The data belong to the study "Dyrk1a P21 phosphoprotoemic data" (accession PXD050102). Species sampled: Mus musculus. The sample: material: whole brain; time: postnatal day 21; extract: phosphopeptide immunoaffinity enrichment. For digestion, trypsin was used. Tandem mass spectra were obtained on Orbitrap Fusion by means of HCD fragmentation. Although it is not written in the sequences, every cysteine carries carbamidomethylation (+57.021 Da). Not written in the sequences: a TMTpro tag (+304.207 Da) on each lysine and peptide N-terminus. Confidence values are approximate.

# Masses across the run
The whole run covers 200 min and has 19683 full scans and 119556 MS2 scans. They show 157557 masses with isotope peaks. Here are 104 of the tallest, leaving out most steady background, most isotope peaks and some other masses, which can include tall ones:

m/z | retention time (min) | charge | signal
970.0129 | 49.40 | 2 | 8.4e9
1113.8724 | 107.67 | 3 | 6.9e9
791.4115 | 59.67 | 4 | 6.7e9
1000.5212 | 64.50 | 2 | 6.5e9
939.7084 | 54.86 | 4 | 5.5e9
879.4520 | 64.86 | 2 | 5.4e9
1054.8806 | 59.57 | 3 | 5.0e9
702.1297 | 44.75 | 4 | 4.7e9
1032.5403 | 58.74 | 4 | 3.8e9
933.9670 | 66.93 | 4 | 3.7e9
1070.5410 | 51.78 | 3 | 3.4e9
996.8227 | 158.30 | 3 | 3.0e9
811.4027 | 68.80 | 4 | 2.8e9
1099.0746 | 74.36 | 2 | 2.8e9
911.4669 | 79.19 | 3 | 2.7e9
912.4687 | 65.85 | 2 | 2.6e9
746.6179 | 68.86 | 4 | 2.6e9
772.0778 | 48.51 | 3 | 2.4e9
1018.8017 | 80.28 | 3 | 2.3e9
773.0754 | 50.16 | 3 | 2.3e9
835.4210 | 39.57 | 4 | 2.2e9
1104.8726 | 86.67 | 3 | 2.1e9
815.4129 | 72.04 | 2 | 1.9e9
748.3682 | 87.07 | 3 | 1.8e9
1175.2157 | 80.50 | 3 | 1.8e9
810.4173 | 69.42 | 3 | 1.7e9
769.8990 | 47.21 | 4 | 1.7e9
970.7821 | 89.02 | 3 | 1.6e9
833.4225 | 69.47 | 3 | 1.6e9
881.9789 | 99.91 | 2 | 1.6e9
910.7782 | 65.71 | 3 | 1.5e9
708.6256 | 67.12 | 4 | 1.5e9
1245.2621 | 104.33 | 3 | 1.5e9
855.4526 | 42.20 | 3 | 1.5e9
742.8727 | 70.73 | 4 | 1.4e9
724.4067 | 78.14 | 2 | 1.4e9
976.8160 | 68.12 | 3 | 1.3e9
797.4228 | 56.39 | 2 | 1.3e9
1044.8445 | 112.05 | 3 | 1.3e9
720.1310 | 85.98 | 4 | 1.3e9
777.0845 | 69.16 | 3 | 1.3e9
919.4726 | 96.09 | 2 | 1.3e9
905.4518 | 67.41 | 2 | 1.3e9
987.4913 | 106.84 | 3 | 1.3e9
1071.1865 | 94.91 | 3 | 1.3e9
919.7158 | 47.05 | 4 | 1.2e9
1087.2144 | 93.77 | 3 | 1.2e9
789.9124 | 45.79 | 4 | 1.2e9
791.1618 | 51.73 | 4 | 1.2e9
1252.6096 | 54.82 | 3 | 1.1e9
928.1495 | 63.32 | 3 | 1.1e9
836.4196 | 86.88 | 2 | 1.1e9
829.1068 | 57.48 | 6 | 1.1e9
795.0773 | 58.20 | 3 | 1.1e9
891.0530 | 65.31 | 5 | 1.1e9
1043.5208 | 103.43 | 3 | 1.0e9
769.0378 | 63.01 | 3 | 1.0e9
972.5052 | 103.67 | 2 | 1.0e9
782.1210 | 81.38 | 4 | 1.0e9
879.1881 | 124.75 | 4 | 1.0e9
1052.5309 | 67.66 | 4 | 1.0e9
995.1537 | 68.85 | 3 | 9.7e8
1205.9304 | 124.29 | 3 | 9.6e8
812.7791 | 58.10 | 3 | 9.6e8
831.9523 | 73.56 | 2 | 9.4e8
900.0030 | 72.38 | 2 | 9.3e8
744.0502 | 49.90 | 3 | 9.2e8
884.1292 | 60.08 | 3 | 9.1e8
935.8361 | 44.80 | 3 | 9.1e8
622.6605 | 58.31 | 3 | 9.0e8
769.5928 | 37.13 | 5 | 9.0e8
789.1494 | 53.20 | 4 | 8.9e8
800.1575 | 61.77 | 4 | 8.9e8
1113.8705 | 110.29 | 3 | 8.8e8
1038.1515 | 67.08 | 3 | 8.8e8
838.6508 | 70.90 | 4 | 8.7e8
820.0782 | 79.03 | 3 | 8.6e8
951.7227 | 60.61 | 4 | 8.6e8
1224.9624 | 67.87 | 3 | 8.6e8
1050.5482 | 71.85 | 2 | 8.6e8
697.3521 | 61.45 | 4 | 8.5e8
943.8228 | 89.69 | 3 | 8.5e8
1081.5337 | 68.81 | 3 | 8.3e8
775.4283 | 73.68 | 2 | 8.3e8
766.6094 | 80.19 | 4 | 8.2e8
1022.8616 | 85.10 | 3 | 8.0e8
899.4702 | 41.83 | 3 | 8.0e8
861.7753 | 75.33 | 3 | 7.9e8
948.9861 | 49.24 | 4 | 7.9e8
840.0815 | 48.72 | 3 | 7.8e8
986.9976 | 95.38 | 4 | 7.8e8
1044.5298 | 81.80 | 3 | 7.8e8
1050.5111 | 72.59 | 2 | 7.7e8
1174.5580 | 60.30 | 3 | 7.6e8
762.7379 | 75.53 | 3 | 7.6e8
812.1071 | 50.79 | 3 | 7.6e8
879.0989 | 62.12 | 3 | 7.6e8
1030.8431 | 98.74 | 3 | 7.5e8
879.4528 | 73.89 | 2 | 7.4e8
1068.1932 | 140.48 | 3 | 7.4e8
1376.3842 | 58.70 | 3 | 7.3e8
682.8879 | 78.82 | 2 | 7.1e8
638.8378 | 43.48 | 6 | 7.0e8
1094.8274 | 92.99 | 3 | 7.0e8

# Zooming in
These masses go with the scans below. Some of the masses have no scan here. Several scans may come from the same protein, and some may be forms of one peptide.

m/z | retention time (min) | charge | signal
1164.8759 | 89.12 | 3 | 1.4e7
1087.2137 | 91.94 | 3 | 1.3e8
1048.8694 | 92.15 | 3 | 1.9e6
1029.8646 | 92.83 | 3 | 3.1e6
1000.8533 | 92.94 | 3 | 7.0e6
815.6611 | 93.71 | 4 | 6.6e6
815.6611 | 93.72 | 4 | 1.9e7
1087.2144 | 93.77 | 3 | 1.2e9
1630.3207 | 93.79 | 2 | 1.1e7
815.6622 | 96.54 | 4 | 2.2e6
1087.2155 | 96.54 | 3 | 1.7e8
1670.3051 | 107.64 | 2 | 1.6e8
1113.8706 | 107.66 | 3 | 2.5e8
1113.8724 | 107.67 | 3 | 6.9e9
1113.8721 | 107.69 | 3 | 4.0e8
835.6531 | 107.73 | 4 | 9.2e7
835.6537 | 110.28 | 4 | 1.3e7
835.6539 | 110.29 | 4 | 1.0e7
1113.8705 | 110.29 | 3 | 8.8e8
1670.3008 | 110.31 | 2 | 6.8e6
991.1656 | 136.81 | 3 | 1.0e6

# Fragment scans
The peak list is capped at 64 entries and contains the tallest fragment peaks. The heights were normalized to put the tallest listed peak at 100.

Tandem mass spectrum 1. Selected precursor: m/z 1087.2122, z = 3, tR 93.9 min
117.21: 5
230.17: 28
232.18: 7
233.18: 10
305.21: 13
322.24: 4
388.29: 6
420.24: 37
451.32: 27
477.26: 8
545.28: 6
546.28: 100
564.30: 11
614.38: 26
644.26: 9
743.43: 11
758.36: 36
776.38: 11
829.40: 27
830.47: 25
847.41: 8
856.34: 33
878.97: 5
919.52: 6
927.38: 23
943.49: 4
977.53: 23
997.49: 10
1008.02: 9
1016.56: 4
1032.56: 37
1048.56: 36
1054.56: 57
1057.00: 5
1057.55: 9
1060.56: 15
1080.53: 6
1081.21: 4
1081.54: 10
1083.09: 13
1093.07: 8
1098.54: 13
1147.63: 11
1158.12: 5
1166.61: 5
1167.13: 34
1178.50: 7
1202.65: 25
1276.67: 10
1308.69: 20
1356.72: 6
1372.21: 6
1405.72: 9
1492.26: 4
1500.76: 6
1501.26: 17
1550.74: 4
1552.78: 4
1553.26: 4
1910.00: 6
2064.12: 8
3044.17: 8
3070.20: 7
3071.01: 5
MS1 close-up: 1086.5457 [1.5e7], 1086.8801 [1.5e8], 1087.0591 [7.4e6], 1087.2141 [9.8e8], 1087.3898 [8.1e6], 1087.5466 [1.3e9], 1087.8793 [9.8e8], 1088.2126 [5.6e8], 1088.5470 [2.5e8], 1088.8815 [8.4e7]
Fragment annotation: {"y1 +K": 451.32, "y2 +Y": 614.38, "y3 +E": 743.43, "y5 +FS": 977.53, "y6 +A": 1048.56, "y7 +V": 1147.63, "y8 +E": 1276.67, "y9 +E": 1405.72, "y10^2+ +K": 919.52, "y12 +PE": 2064.12, "y12^2+": 1032.56, "y13^2+ +T": 1083.09, "y15^2+ +PA": 1167.13, "y16^2+ +A": 1202.65, "y18^2+ +PD": 1308.69, "b1 +D": 420.24, "b2 +G": 477.26, "b3 +S[Phospho]": 644.26, "b5 +PD": 856.34, "b6 +A": 927.38, "b14^2+": 1057.00, "y15-H2O^2+": 1158.12, "b3-H3PO4": 546.28, "b5-H3PO4": 758.36, "b6-H3PO4": 829.40, "b8-H3PO4": 997.49, "b9-H3PO4": 1098.54, "b9-H2O": 1178.50, "b12-H3PO4^2+": 878.97, "b13-H3PO4^2+": 943.49, "b14-H3PO4^2+": 1008.02, "b15-H3PO4^2+": 1057.55, "b16-H3PO4^2+": 1093.07, "b17-H3PO4^2+": 1166.61, "p-H3PO4^3+": 1054.56, "p-H2O^3+": 1081.21, "p-NH3^3+": 1081.54, "int(PEKEEV)": 1016.56, "whole tag": 305.21}
Peptide matches:
- DGS[Phospho]PDAPATPEKEEVAFSEYK | 0.99
Source protein: Microtubule-associated protein 2 (Map2, P20357)

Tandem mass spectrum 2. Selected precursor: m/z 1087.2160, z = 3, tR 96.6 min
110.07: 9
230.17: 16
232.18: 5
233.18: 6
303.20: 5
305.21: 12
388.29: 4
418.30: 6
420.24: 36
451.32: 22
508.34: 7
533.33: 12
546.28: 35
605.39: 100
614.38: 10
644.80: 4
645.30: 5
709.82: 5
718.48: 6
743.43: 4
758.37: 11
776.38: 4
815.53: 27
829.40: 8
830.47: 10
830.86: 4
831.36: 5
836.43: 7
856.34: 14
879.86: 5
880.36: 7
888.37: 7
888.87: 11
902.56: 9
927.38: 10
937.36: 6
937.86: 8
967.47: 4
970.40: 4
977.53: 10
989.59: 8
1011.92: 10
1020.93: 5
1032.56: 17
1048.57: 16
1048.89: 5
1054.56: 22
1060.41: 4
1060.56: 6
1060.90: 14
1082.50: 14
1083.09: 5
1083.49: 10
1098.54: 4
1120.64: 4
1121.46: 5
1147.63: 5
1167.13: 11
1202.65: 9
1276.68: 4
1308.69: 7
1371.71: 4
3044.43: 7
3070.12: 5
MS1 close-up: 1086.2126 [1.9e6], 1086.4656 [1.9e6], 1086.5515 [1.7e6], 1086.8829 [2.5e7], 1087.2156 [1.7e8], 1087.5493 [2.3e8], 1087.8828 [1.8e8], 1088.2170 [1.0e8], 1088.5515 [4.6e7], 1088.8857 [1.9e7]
The same precursor as scan 1, but 3 min later. Shared peaks include that scan's y6, y7, y8, y12^2+, y13^2+, y15^2+, y16^2+ and y18^2+.
Fragment annotation: {"y1 +K": 451.32, "y2 +Y": 614.38, "y3 +E": 743.43, "y4 +S": 830.47, "y5 +F": 977.53, "y6 +A": 1048.57, "y7 +V": 1147.63, "y8 +E": 1276.68, "y12^2+": 1032.56, "y13^2+ +T": 1083.09, "y15^2+ +PA": 1167.13, "y16^2+ +A": 1202.65, "y18^2+ +PD": 1308.69, "b1 +D": 420.24, "b5": 856.34, "b6 +A": 927.38, "y20-H3PO4^2+": 1371.71, "b3-H3PO4": 546.28, "b5-H3PO4": 758.37, "b6-H3PO4": 829.40, "b9-H3PO4": 1098.54, "p-H3PO4^3+": 1054.56, "whole tag": 305.21}
Peptide matches:
- DGS[Phospho]PDAPATPEKEEVAFSEYK | 0.99
Source protein: Microtubule-associated protein 2 (Map2, P20357)

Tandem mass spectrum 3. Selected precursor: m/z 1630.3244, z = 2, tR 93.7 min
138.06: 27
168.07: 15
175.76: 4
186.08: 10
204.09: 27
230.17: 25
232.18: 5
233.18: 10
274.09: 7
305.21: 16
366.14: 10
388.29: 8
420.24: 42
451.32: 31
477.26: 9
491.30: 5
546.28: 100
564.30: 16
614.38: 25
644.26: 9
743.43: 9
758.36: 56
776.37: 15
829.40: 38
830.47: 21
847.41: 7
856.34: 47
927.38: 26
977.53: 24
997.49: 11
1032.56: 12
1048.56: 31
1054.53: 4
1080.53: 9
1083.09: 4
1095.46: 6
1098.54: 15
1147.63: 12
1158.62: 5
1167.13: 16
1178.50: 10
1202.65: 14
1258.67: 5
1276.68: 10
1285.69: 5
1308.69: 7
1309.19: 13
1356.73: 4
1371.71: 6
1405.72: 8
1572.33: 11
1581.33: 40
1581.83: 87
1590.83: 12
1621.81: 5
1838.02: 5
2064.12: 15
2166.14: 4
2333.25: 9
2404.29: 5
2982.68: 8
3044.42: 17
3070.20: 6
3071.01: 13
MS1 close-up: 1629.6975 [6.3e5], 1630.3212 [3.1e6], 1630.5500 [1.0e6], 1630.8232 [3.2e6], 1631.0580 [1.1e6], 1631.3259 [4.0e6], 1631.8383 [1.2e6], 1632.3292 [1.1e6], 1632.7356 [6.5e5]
Same neutral mass as scan 2, at another charge, but 3 min earlier. The peaks in common include that scan's y6, y7, y8, y12^2+, y13^2+, y15^2+, y16^2+ and y18^2+.
Fragment annotation: {"y1 +K": 451.32, "y2 +Y": 614.38, "y3 +E": 743.43, "y5 +FS": 977.53, "y6 +A": 1048.56, "y7 +V": 1147.63, "y8 +E": 1276.68, "y9 +E": 1405.72, "y10 +K": 1838.02, "y12 +PE": 2064.12, "y12^2+": 1032.56, "y13^2+ +T": 1083.09, "y15 +PA": 2333.25, "y15^2+": 1167.13, "y16 +A": 2404.29, "y16^2+": 1202.65, "y18^2+ +PD": 1308.69, "b1 +D": 420.24, "b2 +G": 477.26, "b3 +S[Phospho]": 644.26, "b5 +PD": 856.34, "b6 +A": 927.38, "b8 +PA": 1095.46, "y8-H2O": 1258.67, "y15-NH3^2+": 1158.62, "y20-H3PO4^2+": 1371.71, "b3-H3PO4": 546.28, "b5-H3PO4": 758.36, "b6-H3PO4": 829.40, "b8-H3PO4": 997.49, "b9-H3PO4": 1098.54, "b9-H2O": 1178.50, "p-H3PO4^2+": 1581.33, "p-NH3^2+": 1621.81, "whole tag": 305.21, "y18^2+ M+1": 1309.19, "p-H3PO4^2+ M+1": 1581.83}
Peptide matches:
- DGS[Phospho]PDAPATPEKEEVAFSEYK | 0.99
Source protein: Microtubule-associated protein 2 (Map2, P20357)

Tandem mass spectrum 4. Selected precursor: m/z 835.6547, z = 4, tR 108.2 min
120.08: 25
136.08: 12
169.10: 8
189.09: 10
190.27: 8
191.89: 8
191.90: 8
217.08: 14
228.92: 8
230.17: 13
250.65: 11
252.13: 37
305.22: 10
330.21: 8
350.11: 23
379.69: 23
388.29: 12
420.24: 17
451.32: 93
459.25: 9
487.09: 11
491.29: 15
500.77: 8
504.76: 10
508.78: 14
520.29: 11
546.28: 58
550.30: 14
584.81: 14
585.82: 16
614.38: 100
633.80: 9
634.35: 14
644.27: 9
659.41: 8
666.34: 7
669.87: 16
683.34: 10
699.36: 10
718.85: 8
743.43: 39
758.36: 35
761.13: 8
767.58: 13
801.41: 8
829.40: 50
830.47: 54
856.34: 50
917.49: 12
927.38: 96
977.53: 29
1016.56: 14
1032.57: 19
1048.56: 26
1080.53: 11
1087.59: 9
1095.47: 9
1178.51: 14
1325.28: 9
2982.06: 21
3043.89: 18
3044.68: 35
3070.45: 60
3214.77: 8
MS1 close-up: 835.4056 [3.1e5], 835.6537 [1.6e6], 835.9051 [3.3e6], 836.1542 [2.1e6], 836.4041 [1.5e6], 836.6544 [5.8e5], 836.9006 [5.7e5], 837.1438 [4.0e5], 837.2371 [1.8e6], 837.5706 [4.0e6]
Compared with scan 3, this peptide measures about 79.96 Da heavier. Recurring here: scan 3's b6, b8, y1, y2, y3, y5, y6 and y12^2+.
Fragment annotation: {"y1 +K": 451.32, "y2 +Y": 614.38, "y3 +E": 743.43, "y5 +FS": 977.53, "y6 +A": 1048.56, "y12^2+": 1032.57, "b1 +D": 420.24, "b3 +GS[Phospho]": 644.27, "b5 +PD": 856.34, "b6 +A": 927.38, "b8 +PA": 1095.47, "b2-H2O": 459.25, "b3-H3PO4": 546.28, "b5-H3PO4": 758.36, "b6-H3PO4": 829.40, "b9-H3PO4": 1178.51, "int(AP)": 169.10, "int(SE-CO)": 189.09, "int(SE)": 217.08, "int(PAT[Phospho])": 350.11, "int(PEK)": 659.41, "int(PEKEE)": 917.49, "int(PEKEEV)": 1016.56, "imm F": 120.08, "imm Y": 136.08, "whole tag": 305.22}
Peptide matches:
- DGS[Phospho]PDAPAT[Phospho]PEKEEVAFSEYK | 0.99
Source protein: Microtubule-associated protein 2 (Map2, P20357)

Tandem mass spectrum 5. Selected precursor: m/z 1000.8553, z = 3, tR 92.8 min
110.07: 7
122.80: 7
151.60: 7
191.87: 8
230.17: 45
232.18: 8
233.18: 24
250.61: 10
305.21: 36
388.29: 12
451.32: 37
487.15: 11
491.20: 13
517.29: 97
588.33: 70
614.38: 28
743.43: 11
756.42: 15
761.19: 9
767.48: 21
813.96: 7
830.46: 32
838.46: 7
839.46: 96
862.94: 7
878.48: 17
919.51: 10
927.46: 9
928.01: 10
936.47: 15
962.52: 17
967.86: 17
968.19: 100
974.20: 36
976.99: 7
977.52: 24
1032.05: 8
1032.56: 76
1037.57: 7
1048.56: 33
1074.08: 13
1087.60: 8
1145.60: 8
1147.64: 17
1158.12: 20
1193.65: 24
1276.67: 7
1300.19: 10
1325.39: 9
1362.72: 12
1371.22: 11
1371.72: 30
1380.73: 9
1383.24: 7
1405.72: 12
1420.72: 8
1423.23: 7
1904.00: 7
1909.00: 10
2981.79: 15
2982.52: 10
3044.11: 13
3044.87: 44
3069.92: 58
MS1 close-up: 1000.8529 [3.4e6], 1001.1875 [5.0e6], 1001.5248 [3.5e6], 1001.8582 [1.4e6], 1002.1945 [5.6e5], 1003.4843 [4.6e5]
Compared with scan 1, the neutral mass is about 259.07 Da lighter. Recurring here: scan 1's y3, y5, y6, y7, y8, y9, y10^2+ and y12^2+. Shifted by that mass, divided by the ion's charge: scan 1's b14^2+ to 927.46 (b11^2+ here).
Fragment annotation: {"y1 +K": 451.32, "y2 +Y": 614.38, "y3 +E": 743.43, "y4 +S": 830.46, "y5 +F": 977.52, "y6 +A": 1048.56, "y7 +V": 1147.64, "y8 +E": 1276.67, "y9 +E": 1405.72, "y10^2+ +K": 919.51, "y12^2+ +PE": 1032.56, "b2 +PD": 517.29, "b3 +A": 588.33, "b5 +PA": 756.42, "b10^2+": 862.94, "b11^2+ +E": 927.46, "y13-H3PO4^2+": 1074.08, "y15-H3PO4^2+": 1158.12, "y16-H3PO4^2+": 1193.65, "b6-H3PO4": 839.46, "b10-H3PO4^2+": 813.96, "b11-H3PO4^2+": 878.48, "b12-H3PO4^2+": 928.01, "p-H3PO4^3+": 968.19, "whole tag": 305.21}
Peptide matches:
- PDAPAT[Phospho]PEKEEVAFSEYK | 0.99
Source protein: Microtubule-associated protein 2 (Map2, P20357)

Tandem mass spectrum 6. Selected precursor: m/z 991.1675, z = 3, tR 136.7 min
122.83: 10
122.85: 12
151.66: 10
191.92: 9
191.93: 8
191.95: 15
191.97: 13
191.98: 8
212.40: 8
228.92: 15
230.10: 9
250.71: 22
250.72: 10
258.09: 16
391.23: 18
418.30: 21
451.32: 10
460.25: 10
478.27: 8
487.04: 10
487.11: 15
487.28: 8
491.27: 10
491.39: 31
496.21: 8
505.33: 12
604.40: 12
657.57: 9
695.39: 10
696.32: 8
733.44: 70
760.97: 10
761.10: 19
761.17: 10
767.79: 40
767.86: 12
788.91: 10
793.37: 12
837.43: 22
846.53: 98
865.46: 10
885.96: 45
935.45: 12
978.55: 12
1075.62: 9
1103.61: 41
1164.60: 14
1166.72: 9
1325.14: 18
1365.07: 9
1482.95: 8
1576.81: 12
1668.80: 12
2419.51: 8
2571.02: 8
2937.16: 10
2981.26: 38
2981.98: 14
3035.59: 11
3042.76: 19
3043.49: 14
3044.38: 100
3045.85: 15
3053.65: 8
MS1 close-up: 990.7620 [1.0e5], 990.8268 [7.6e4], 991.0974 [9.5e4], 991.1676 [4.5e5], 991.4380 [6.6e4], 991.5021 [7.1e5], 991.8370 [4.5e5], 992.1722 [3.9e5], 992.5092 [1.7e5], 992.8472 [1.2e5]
Fragment annotation: {"y1 +K": 451.32, "y3 +DE": 695.39, "y9^2+": 696.32, "b1 +L": 418.30, "b2 +S": 505.33, "b3 +V": 604.40, "b4 +E": 733.44, "b5 +I": 846.53, "b7 +PC": 1103.61, "y5-H3PO4": 865.46, "y6-H3PO4": 978.55, "y8-H3PO4": 1164.60, "y12-H3PO4": 1576.81, "y12-H3PO4^2+": 788.91, "y13-H3PO4^2+": 837.43, "y14-H3PO4^2+": 885.96, "int(PPPV)": 391.23, "int(PPPVS)": 478.27}
Peptide matches:
- LSVEIPCPPPVSEADLS[Phospho]TDEK | 0.60
- LSVEIPCPPPVSEADLST[Phospho]DEK | 0.40
Source protein: Microtubule-associated protein 2 (Map2, P20357)

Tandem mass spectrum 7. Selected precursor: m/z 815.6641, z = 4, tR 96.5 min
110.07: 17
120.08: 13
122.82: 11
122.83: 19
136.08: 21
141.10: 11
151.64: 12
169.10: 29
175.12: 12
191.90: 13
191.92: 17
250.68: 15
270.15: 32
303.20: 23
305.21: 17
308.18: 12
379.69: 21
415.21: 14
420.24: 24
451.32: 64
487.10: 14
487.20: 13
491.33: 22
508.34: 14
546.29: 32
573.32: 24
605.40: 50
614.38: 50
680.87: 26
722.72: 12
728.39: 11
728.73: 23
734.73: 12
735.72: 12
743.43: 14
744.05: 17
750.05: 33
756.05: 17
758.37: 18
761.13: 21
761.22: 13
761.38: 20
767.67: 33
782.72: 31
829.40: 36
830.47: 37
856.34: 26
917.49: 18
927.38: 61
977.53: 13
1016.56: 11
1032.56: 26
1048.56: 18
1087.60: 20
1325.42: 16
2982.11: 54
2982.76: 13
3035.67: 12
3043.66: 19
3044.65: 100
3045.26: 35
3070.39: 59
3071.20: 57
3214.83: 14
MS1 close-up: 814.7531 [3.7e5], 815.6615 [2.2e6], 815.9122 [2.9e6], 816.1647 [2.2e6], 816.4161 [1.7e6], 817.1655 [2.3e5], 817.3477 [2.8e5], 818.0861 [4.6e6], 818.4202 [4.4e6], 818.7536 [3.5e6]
The same neutral mass as scan 2, in a different charge state and at about the same time. The peaks in common include that scan's b6, y1, y2, y3, y4, y5, y6 and y12^2+.
Fragment annotation: {"y1 +K": 451.32, "y2 +Y": 614.38, "y3 +E": 743.43, "y4 +S": 830.47, "y5 +F": 977.53, "y6 +A": 1048.56, "y12^2+": 1032.56, "b1 +D": 420.24, "b5": 856.34, "b6 +A": 927.38, "b3-H3PO4": 546.29, "b5-H3PO4": 758.37, "b6-H3PO4": 829.40, "int(PAT)": 270.15, "int(PEKEE)": 917.49, "int(PEKEEV)": 1016.56, "imm F": 120.08, "imm Y": 136.08, "whole tag": 305.21}
Peptide matches:
- DGS[Phospho]PDAPATPEKEEVAFSEYK | 0.99
Source protein: Microtubule-associated protein 2 (Map2, P20357)

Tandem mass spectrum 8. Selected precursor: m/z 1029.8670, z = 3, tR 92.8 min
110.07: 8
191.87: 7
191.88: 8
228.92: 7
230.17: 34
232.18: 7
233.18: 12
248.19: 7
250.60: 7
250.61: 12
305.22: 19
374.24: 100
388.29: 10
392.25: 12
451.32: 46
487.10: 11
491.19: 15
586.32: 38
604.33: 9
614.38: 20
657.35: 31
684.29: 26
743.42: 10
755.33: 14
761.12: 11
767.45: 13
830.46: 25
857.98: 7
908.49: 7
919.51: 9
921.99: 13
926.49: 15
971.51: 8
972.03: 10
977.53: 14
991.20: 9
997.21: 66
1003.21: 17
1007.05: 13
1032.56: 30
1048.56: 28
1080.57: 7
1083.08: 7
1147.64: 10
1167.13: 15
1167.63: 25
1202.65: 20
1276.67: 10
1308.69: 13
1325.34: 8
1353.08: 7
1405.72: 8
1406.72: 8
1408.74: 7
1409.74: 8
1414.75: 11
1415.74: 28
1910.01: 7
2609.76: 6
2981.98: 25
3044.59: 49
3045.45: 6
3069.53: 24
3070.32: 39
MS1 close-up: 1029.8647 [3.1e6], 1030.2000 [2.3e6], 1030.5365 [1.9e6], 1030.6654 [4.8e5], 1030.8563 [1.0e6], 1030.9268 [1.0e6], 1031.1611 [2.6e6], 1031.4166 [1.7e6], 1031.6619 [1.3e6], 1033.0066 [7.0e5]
Against scan 5, the neutral mass is about 87.04 Da heavier. Shared peaks include scan 5's y4, y5, y6, y7, y8, y9, y10^2+ and y12^2+.
Fragment annotation: {"y1 +K": 451.32, "y2 +Y": 614.38, "y3 +E": 743.42, "y4 +S": 830.46, "y5 +F": 977.53, "y6 +A": 1048.56, "y7 +V": 1147.64, "y8 +E": 1276.67, "y9 +E": 1405.72, "y10^2+ +K": 919.51, "y12^2+ +PE": 1032.56, "y13^2+ +T": 1083.08, "y15^2+ +PA": 1167.13, "y16^2+ +A": 1202.65, "y18^2+ +PD": 1308.69, "b3 +S[Phospho]PD": 684.29, "b4 +A": 755.33, "b3-H3PO4": 586.32, "b4-H3PO4": 657.35, "b7-H3PO4": 926.49, "b12-H3PO4^2+": 921.99, "b14-H3PO4^2+": 1007.05, "b15-H3PO4^2+": 1080.57, "p-H3PO4^3+": 997.21, "whole tag": 305.22, "y15^2+ M+1": 1167.63, "y9 M+1": 1406.72}
Peptide matches:
- S[Phospho]PDAPATPEKEEVAFSEYK | 0.99
Source protein: Microtubule-associated protein 2 (Map2, P20357)

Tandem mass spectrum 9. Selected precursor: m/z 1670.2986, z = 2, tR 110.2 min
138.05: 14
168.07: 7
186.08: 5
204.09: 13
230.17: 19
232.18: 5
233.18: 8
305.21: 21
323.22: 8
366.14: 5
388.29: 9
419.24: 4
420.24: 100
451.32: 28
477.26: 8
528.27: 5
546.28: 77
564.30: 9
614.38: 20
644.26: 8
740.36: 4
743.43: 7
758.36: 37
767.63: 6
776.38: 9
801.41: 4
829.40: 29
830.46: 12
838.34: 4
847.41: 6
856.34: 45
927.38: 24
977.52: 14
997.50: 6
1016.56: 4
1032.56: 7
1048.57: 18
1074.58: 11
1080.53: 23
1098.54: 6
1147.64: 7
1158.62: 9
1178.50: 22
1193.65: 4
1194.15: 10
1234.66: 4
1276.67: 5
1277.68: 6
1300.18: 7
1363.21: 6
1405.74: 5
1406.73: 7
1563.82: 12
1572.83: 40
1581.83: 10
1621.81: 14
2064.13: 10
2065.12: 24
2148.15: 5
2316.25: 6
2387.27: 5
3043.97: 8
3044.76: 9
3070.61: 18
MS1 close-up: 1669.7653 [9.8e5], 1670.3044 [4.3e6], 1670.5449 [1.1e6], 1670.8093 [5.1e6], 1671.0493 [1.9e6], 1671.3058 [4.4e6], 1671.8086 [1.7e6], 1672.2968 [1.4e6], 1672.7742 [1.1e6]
The same neutral mass as scan 4, in a different charge state, but 2 min later. Recurring here: scan 4's b5, b6, y1, y2, y3, y5, y6 and y12^2+.
Fragment annotation: {"y1 +K": 451.32, "y2 +Y": 614.38, "y3 +E": 743.43, "y4 +S": 830.46, "y5 +F": 977.52, "y6 +A": 1048.57, "y7 +V": 1147.64, "y8 +E": 1276.67, "y12": 2064.13, "y12^2+": 1032.56, "b1 +D": 420.24, "b2 +G": 477.26, "b3 +S[Phospho]": 644.26, "b5 +PD": 856.34, "b6 +A": 927.38, "y16-H3PO4^2+": 1193.65, "b3-H3PO4": 546.28, "b5-H3PO4": 758.36, "b5-H2O": 838.34, "b6-H3PO4": 829.40, "b8-H3PO4": 997.50, "b9-H3PO4": 1178.50, "int(PEKEEV)": 1016.56, "whole tag": 305.21, "y16-H3PO4^2+ M+1": 1194.15, "y8 M+1": 1277.68, "y12 M+1": 2065.12}
Peptide matches:
- DGS[Phospho]PDAPAT[Phospho]PEKEEVAFSEYK | 0.99
Source protein: Microtubule-associated protein 2 (Map2, P20357)

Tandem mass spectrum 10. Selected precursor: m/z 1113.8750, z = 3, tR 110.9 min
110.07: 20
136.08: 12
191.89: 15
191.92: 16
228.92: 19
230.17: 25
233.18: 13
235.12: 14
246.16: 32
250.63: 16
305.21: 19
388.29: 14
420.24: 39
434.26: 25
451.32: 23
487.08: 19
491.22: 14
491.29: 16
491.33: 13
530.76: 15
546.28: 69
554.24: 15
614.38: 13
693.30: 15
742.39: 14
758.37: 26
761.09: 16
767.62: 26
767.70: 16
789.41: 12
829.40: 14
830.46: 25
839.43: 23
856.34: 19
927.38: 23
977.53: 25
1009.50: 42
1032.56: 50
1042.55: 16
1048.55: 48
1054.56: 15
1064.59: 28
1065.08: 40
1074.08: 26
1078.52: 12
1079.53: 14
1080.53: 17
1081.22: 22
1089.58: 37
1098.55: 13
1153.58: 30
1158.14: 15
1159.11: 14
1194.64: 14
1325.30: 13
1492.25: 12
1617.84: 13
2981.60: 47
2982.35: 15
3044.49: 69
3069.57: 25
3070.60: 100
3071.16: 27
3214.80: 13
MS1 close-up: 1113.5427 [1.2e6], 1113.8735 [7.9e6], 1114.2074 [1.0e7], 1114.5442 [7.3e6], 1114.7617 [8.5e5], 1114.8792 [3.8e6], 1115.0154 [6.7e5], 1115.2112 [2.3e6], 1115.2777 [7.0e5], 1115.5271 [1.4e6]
Same neutral mass as scan 4, in a different charge state, but 3 min later. Shared peaks include scan 4's b1, b5, b6, y1, y2, y5 and y12^2+.
Fragment annotation: {"y1 +K": 451.32, "y2 +Y": 614.38, "y4 +SE": 830.46, "y5 +F": 977.53, "y12^2+": 1032.56, "b1 +D": 420.24, "b5": 856.34, "b6 +A": 927.38, "y13-H3PO4^2+": 1074.08, "b3-H3PO4": 546.28, "b5-H3PO4": 758.37, "b6-H3PO4": 829.40, "p-H3PO4^3+": 1081.22, "imm Y": 136.08, "whole tag": 305.21}
Peptide matches:
- DGS[Phospho]PDAPAT[Phospho]PEKEEVAFSEYK | 0.99
Source protein: Microtubule-associated protein 2 (Map2, P20357)

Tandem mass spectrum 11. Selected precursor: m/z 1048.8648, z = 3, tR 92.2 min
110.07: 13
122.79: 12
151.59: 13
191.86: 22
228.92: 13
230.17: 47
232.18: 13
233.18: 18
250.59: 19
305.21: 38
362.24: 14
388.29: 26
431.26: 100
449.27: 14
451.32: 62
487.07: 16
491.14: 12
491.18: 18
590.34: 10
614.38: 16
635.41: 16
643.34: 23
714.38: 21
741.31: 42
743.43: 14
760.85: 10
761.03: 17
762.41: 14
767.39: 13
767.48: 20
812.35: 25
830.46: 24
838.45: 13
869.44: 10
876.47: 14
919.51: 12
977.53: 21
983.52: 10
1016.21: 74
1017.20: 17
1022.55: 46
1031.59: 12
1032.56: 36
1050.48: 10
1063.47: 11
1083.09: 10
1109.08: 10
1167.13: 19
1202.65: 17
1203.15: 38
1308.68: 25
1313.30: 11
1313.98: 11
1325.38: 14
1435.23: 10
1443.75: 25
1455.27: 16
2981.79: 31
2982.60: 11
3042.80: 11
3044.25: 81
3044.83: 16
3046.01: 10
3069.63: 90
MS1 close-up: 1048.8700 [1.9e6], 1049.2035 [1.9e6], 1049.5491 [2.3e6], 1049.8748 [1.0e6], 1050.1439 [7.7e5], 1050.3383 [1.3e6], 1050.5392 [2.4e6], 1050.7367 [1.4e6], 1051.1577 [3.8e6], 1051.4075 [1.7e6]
Relative to scan 8, the neutral mass is about 56.99 Da heavier. Recurring here: that scan's y4, y5, y10^2+, y12^2+, y13^2+, y15^2+, y16^2+ and y18^2+.
Fragment annotation: {"y1 +K": 451.32, "y2 +Y": 614.38, "y3 +E": 743.43, "y4 +S": 830.46, "y5 +F": 977.53, "y10^2+": 919.51, "y12^2+ +PE": 1032.56, "y13^2+ +T": 1083.09, "y15^2+ +PA": 1167.13, "y16^2+ +A": 1202.65, "y18^2+ +PD": 1308.68, "b1 +G": 362.24, "b4 +S[Phospho]PD": 741.31, "b5 +A": 812.35, "b2-H3PO4": 431.26, "b4-H3PO4": 643.34, "b5-H3PO4": 714.38, "b8-H3PO4": 983.52, "b8-H2O": 1063.47, "b16-H3PO4^2+": 1109.08, "p-H3PO4^3+": 1016.21, "whole tag": 305.21, "y16^2+ M+1": 1203.15}
Peptide matches:
- GS[Phospho]PDAPATPEKEEVAFSEYK | 0.99
Source protein: Microtubule-associated protein 2 (Map2, P20357)

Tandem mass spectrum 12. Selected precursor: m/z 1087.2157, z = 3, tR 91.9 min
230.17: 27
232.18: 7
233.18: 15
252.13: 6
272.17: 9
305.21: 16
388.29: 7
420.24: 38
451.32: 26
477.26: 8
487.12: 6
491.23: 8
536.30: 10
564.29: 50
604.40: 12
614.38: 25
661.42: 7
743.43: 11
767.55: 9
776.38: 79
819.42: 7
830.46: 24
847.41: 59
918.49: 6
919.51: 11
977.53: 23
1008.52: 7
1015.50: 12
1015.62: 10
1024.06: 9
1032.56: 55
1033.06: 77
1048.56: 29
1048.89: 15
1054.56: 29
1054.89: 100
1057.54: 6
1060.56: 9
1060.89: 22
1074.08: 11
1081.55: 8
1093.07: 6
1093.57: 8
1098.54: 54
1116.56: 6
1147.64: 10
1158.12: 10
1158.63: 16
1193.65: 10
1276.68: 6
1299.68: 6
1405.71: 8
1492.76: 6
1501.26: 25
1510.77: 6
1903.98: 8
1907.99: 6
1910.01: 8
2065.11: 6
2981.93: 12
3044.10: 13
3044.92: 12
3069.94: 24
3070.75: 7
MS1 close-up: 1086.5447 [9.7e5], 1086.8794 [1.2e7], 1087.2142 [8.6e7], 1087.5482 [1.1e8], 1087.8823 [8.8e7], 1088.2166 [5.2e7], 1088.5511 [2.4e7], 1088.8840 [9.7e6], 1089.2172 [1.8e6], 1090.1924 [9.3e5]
Same precursor as scan 2, but 5 min earlier. A modification may sit on another residue here, which would move the fragments between the two sites. Shared peaks include that scan's y2, y3, y4, y5, y6, y7, y8 and y12^2+.
Fragment annotation: {"y1 +K": 451.32, "y2 +Y": 614.38, "y3 +E": 743.43, "y4 +S": 830.46, "y5 +F": 977.53, "y6 +A": 1048.56, "y7 +V": 1147.64, "y8 +E": 1276.68, "y9 +E": 1405.71, "y10^2+ +K": 919.51, "y12^2+ +PE": 1032.56, "b1 +D": 420.24, "b2 +G": 477.26, "b3 +S": 564.29, "b5 +PD": 776.38, "b6 +A": 847.41, "b8 +PA": 1015.50, "y13-H3PO4^2+": 1074.08, "y15-H3PO4^2+": 1158.12, "y16-H3PO4^2+": 1193.65, "y18-H3PO4^2+": 1299.68, "b9-H3PO4": 1098.54, "b15-H3PO4^2+": 1057.54, "b16-H3PO4^2+": 1093.07, "a3": 536.30, "a6": 819.42, "p-H3PO4^3+": 1054.56, "p-NH3^3+": 1081.55, "whole tag": 305.21, "y12^2+ M+1": 1033.06, "p-H3PO4^3+ M+1": 1054.89, "b16-H3PO4^2+ M+1": 1093.57, "y15-H3PO4^2+ M+1": 1158.63}
Peptide matches:
- DGSPDAPAT[Phospho]PEKEEVAFSEYK | 0.99
Source protein: Microtubule-associated protein 2 (Map2, P20357)

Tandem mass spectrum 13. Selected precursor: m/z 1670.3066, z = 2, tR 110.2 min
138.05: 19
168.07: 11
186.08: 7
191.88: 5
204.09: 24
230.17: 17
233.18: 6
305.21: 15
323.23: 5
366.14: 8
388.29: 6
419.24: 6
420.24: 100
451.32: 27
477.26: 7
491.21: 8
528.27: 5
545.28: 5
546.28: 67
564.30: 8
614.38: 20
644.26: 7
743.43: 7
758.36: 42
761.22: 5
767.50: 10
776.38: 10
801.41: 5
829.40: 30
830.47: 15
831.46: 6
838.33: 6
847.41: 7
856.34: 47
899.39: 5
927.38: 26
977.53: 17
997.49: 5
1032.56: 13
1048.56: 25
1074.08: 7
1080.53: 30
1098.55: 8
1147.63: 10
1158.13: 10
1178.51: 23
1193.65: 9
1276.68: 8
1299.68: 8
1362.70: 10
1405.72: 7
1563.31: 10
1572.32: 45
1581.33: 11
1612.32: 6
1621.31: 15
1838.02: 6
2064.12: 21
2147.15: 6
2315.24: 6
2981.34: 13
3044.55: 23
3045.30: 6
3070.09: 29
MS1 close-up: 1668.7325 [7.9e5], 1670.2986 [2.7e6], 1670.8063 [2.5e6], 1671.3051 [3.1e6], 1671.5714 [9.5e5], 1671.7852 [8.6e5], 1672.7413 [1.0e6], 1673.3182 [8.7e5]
The same neutral mass as scan 10, in a different charge state. The peaks in common include scan 10's b1, b5, b6, y1, y2, y5 and y12^2+.
Fragment annotation: {"y1 +K": 451.32, "y2 +Y": 614.38, "y3 +E": 743.43, "y5 +FS": 977.53, "y6 +A": 1048.56, "y7 +V": 1147.63, "y8 +E": 1276.68, "y9 +E": 1405.72, "y10 +K": 1838.02, "y12 +PE": 2064.12, "y12^2+": 1032.56, "b1 +D": 420.24, "b2 +G": 477.26, "b3 +S[Phospho]": 644.26, "b5 +PD": 856.34, "b6 +A": 927.38, "y13-H3PO4": 2147.15, "y13-H3PO4^2+": 1074.08, "y15-H3PO4": 2315.24, "y15-H3PO4^2+": 1158.13, "y16-H3PO4^2+": 1193.65, "y18-H3PO4^2+": 1299.68, "b3-H3PO4": 546.28, "b5-H3PO4": 758.36, "b5-H2O": 838.33, "b6-H3PO4": 829.40, "b8-H3PO4": 997.49, "b9-H3PO4": 1178.51, "a6": 899.39, "p-H3PO4^2+": 1621.31, "whole tag": 305.21}
Peptide matches:
- DGS[Phospho]PDAPAT[Phospho]PEKEEVAFSEYK | 0.99
Source protein: Microtubule-associated protein 2 (Map2, P20357)

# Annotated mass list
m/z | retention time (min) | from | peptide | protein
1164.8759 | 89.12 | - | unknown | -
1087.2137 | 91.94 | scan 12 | DGSPDAPAT[Phospho]PEKEEVAFSEYK | Map2
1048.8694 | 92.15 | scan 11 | GS[Phospho]PDAPATPEKEEVAFSEYK | Map2
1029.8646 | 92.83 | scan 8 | S[Phospho]PDAPATPEKEEVAFSEYK | Map2
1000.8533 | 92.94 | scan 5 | PDAPAT[Phospho]PEKEEVAFSEYK | Map2
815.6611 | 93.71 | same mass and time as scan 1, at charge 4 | DGS[Phospho]PDAPATPEKEEVAFSEYK | Map2
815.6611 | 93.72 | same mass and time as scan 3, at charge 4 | DGS[Phospho]PDAPATPEKEEVAFSEYK | Map2
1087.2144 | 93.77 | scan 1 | DGS[Phospho]PDAPATPEKEEVAFSEYK | Map2
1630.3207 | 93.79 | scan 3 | DGS[Phospho]PDAPATPEKEEVAFSEYK | Map2
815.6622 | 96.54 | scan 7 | DGS[Phospho]PDAPATPEKEEVAFSEYK | Map2
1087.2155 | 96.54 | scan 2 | DGS[Phospho]PDAPATPEKEEVAFSEYK | Map2
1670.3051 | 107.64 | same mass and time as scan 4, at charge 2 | DGS[Phospho]PDAPAT[Phospho]PEKEEVAFSEYK | Map2
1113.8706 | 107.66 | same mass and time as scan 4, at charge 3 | DGS[Phospho]PDAPAT[Phospho]PEKEEVAFSEYK | Map2
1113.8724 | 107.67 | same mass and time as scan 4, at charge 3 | DGS[Phospho]PDAPAT[Phospho]PEKEEVAFSEYK | Map2
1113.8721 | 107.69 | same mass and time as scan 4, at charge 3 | DGS[Phospho]PDAPAT[Phospho]PEKEEVAFSEYK | Map2
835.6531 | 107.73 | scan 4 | DGS[Phospho]PDAPAT[Phospho]PEKEEVAFSEYK | Map2
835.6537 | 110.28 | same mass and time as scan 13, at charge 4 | DGS[Phospho]PDAPAT[Phospho]PEKEEVAFSEYK | Map2
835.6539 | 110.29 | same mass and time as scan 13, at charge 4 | DGS[Phospho]PDAPAT[Phospho]PEKEEVAFSEYK | Map2
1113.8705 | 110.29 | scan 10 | DGS[Phospho]PDAPAT[Phospho]PEKEEVAFSEYK | Map2
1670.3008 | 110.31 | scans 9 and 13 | DGS[Phospho]PDAPAT[Phospho]PEKEEVAFSEYK | Map2
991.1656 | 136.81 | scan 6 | LSVEIPCPPPVSEADLS[Phospho]TDEK (site uncertain) | Map2

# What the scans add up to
- Scans 1, 2, 3, 4, 5, 6, 7, 8, 9, 10, 11, 12 and 13: 5 peptides of Microtubule-associated protein 2 (Map2, P20357). These scans cover residues 1175-1195 and 1350-1370 of its 1828 residues.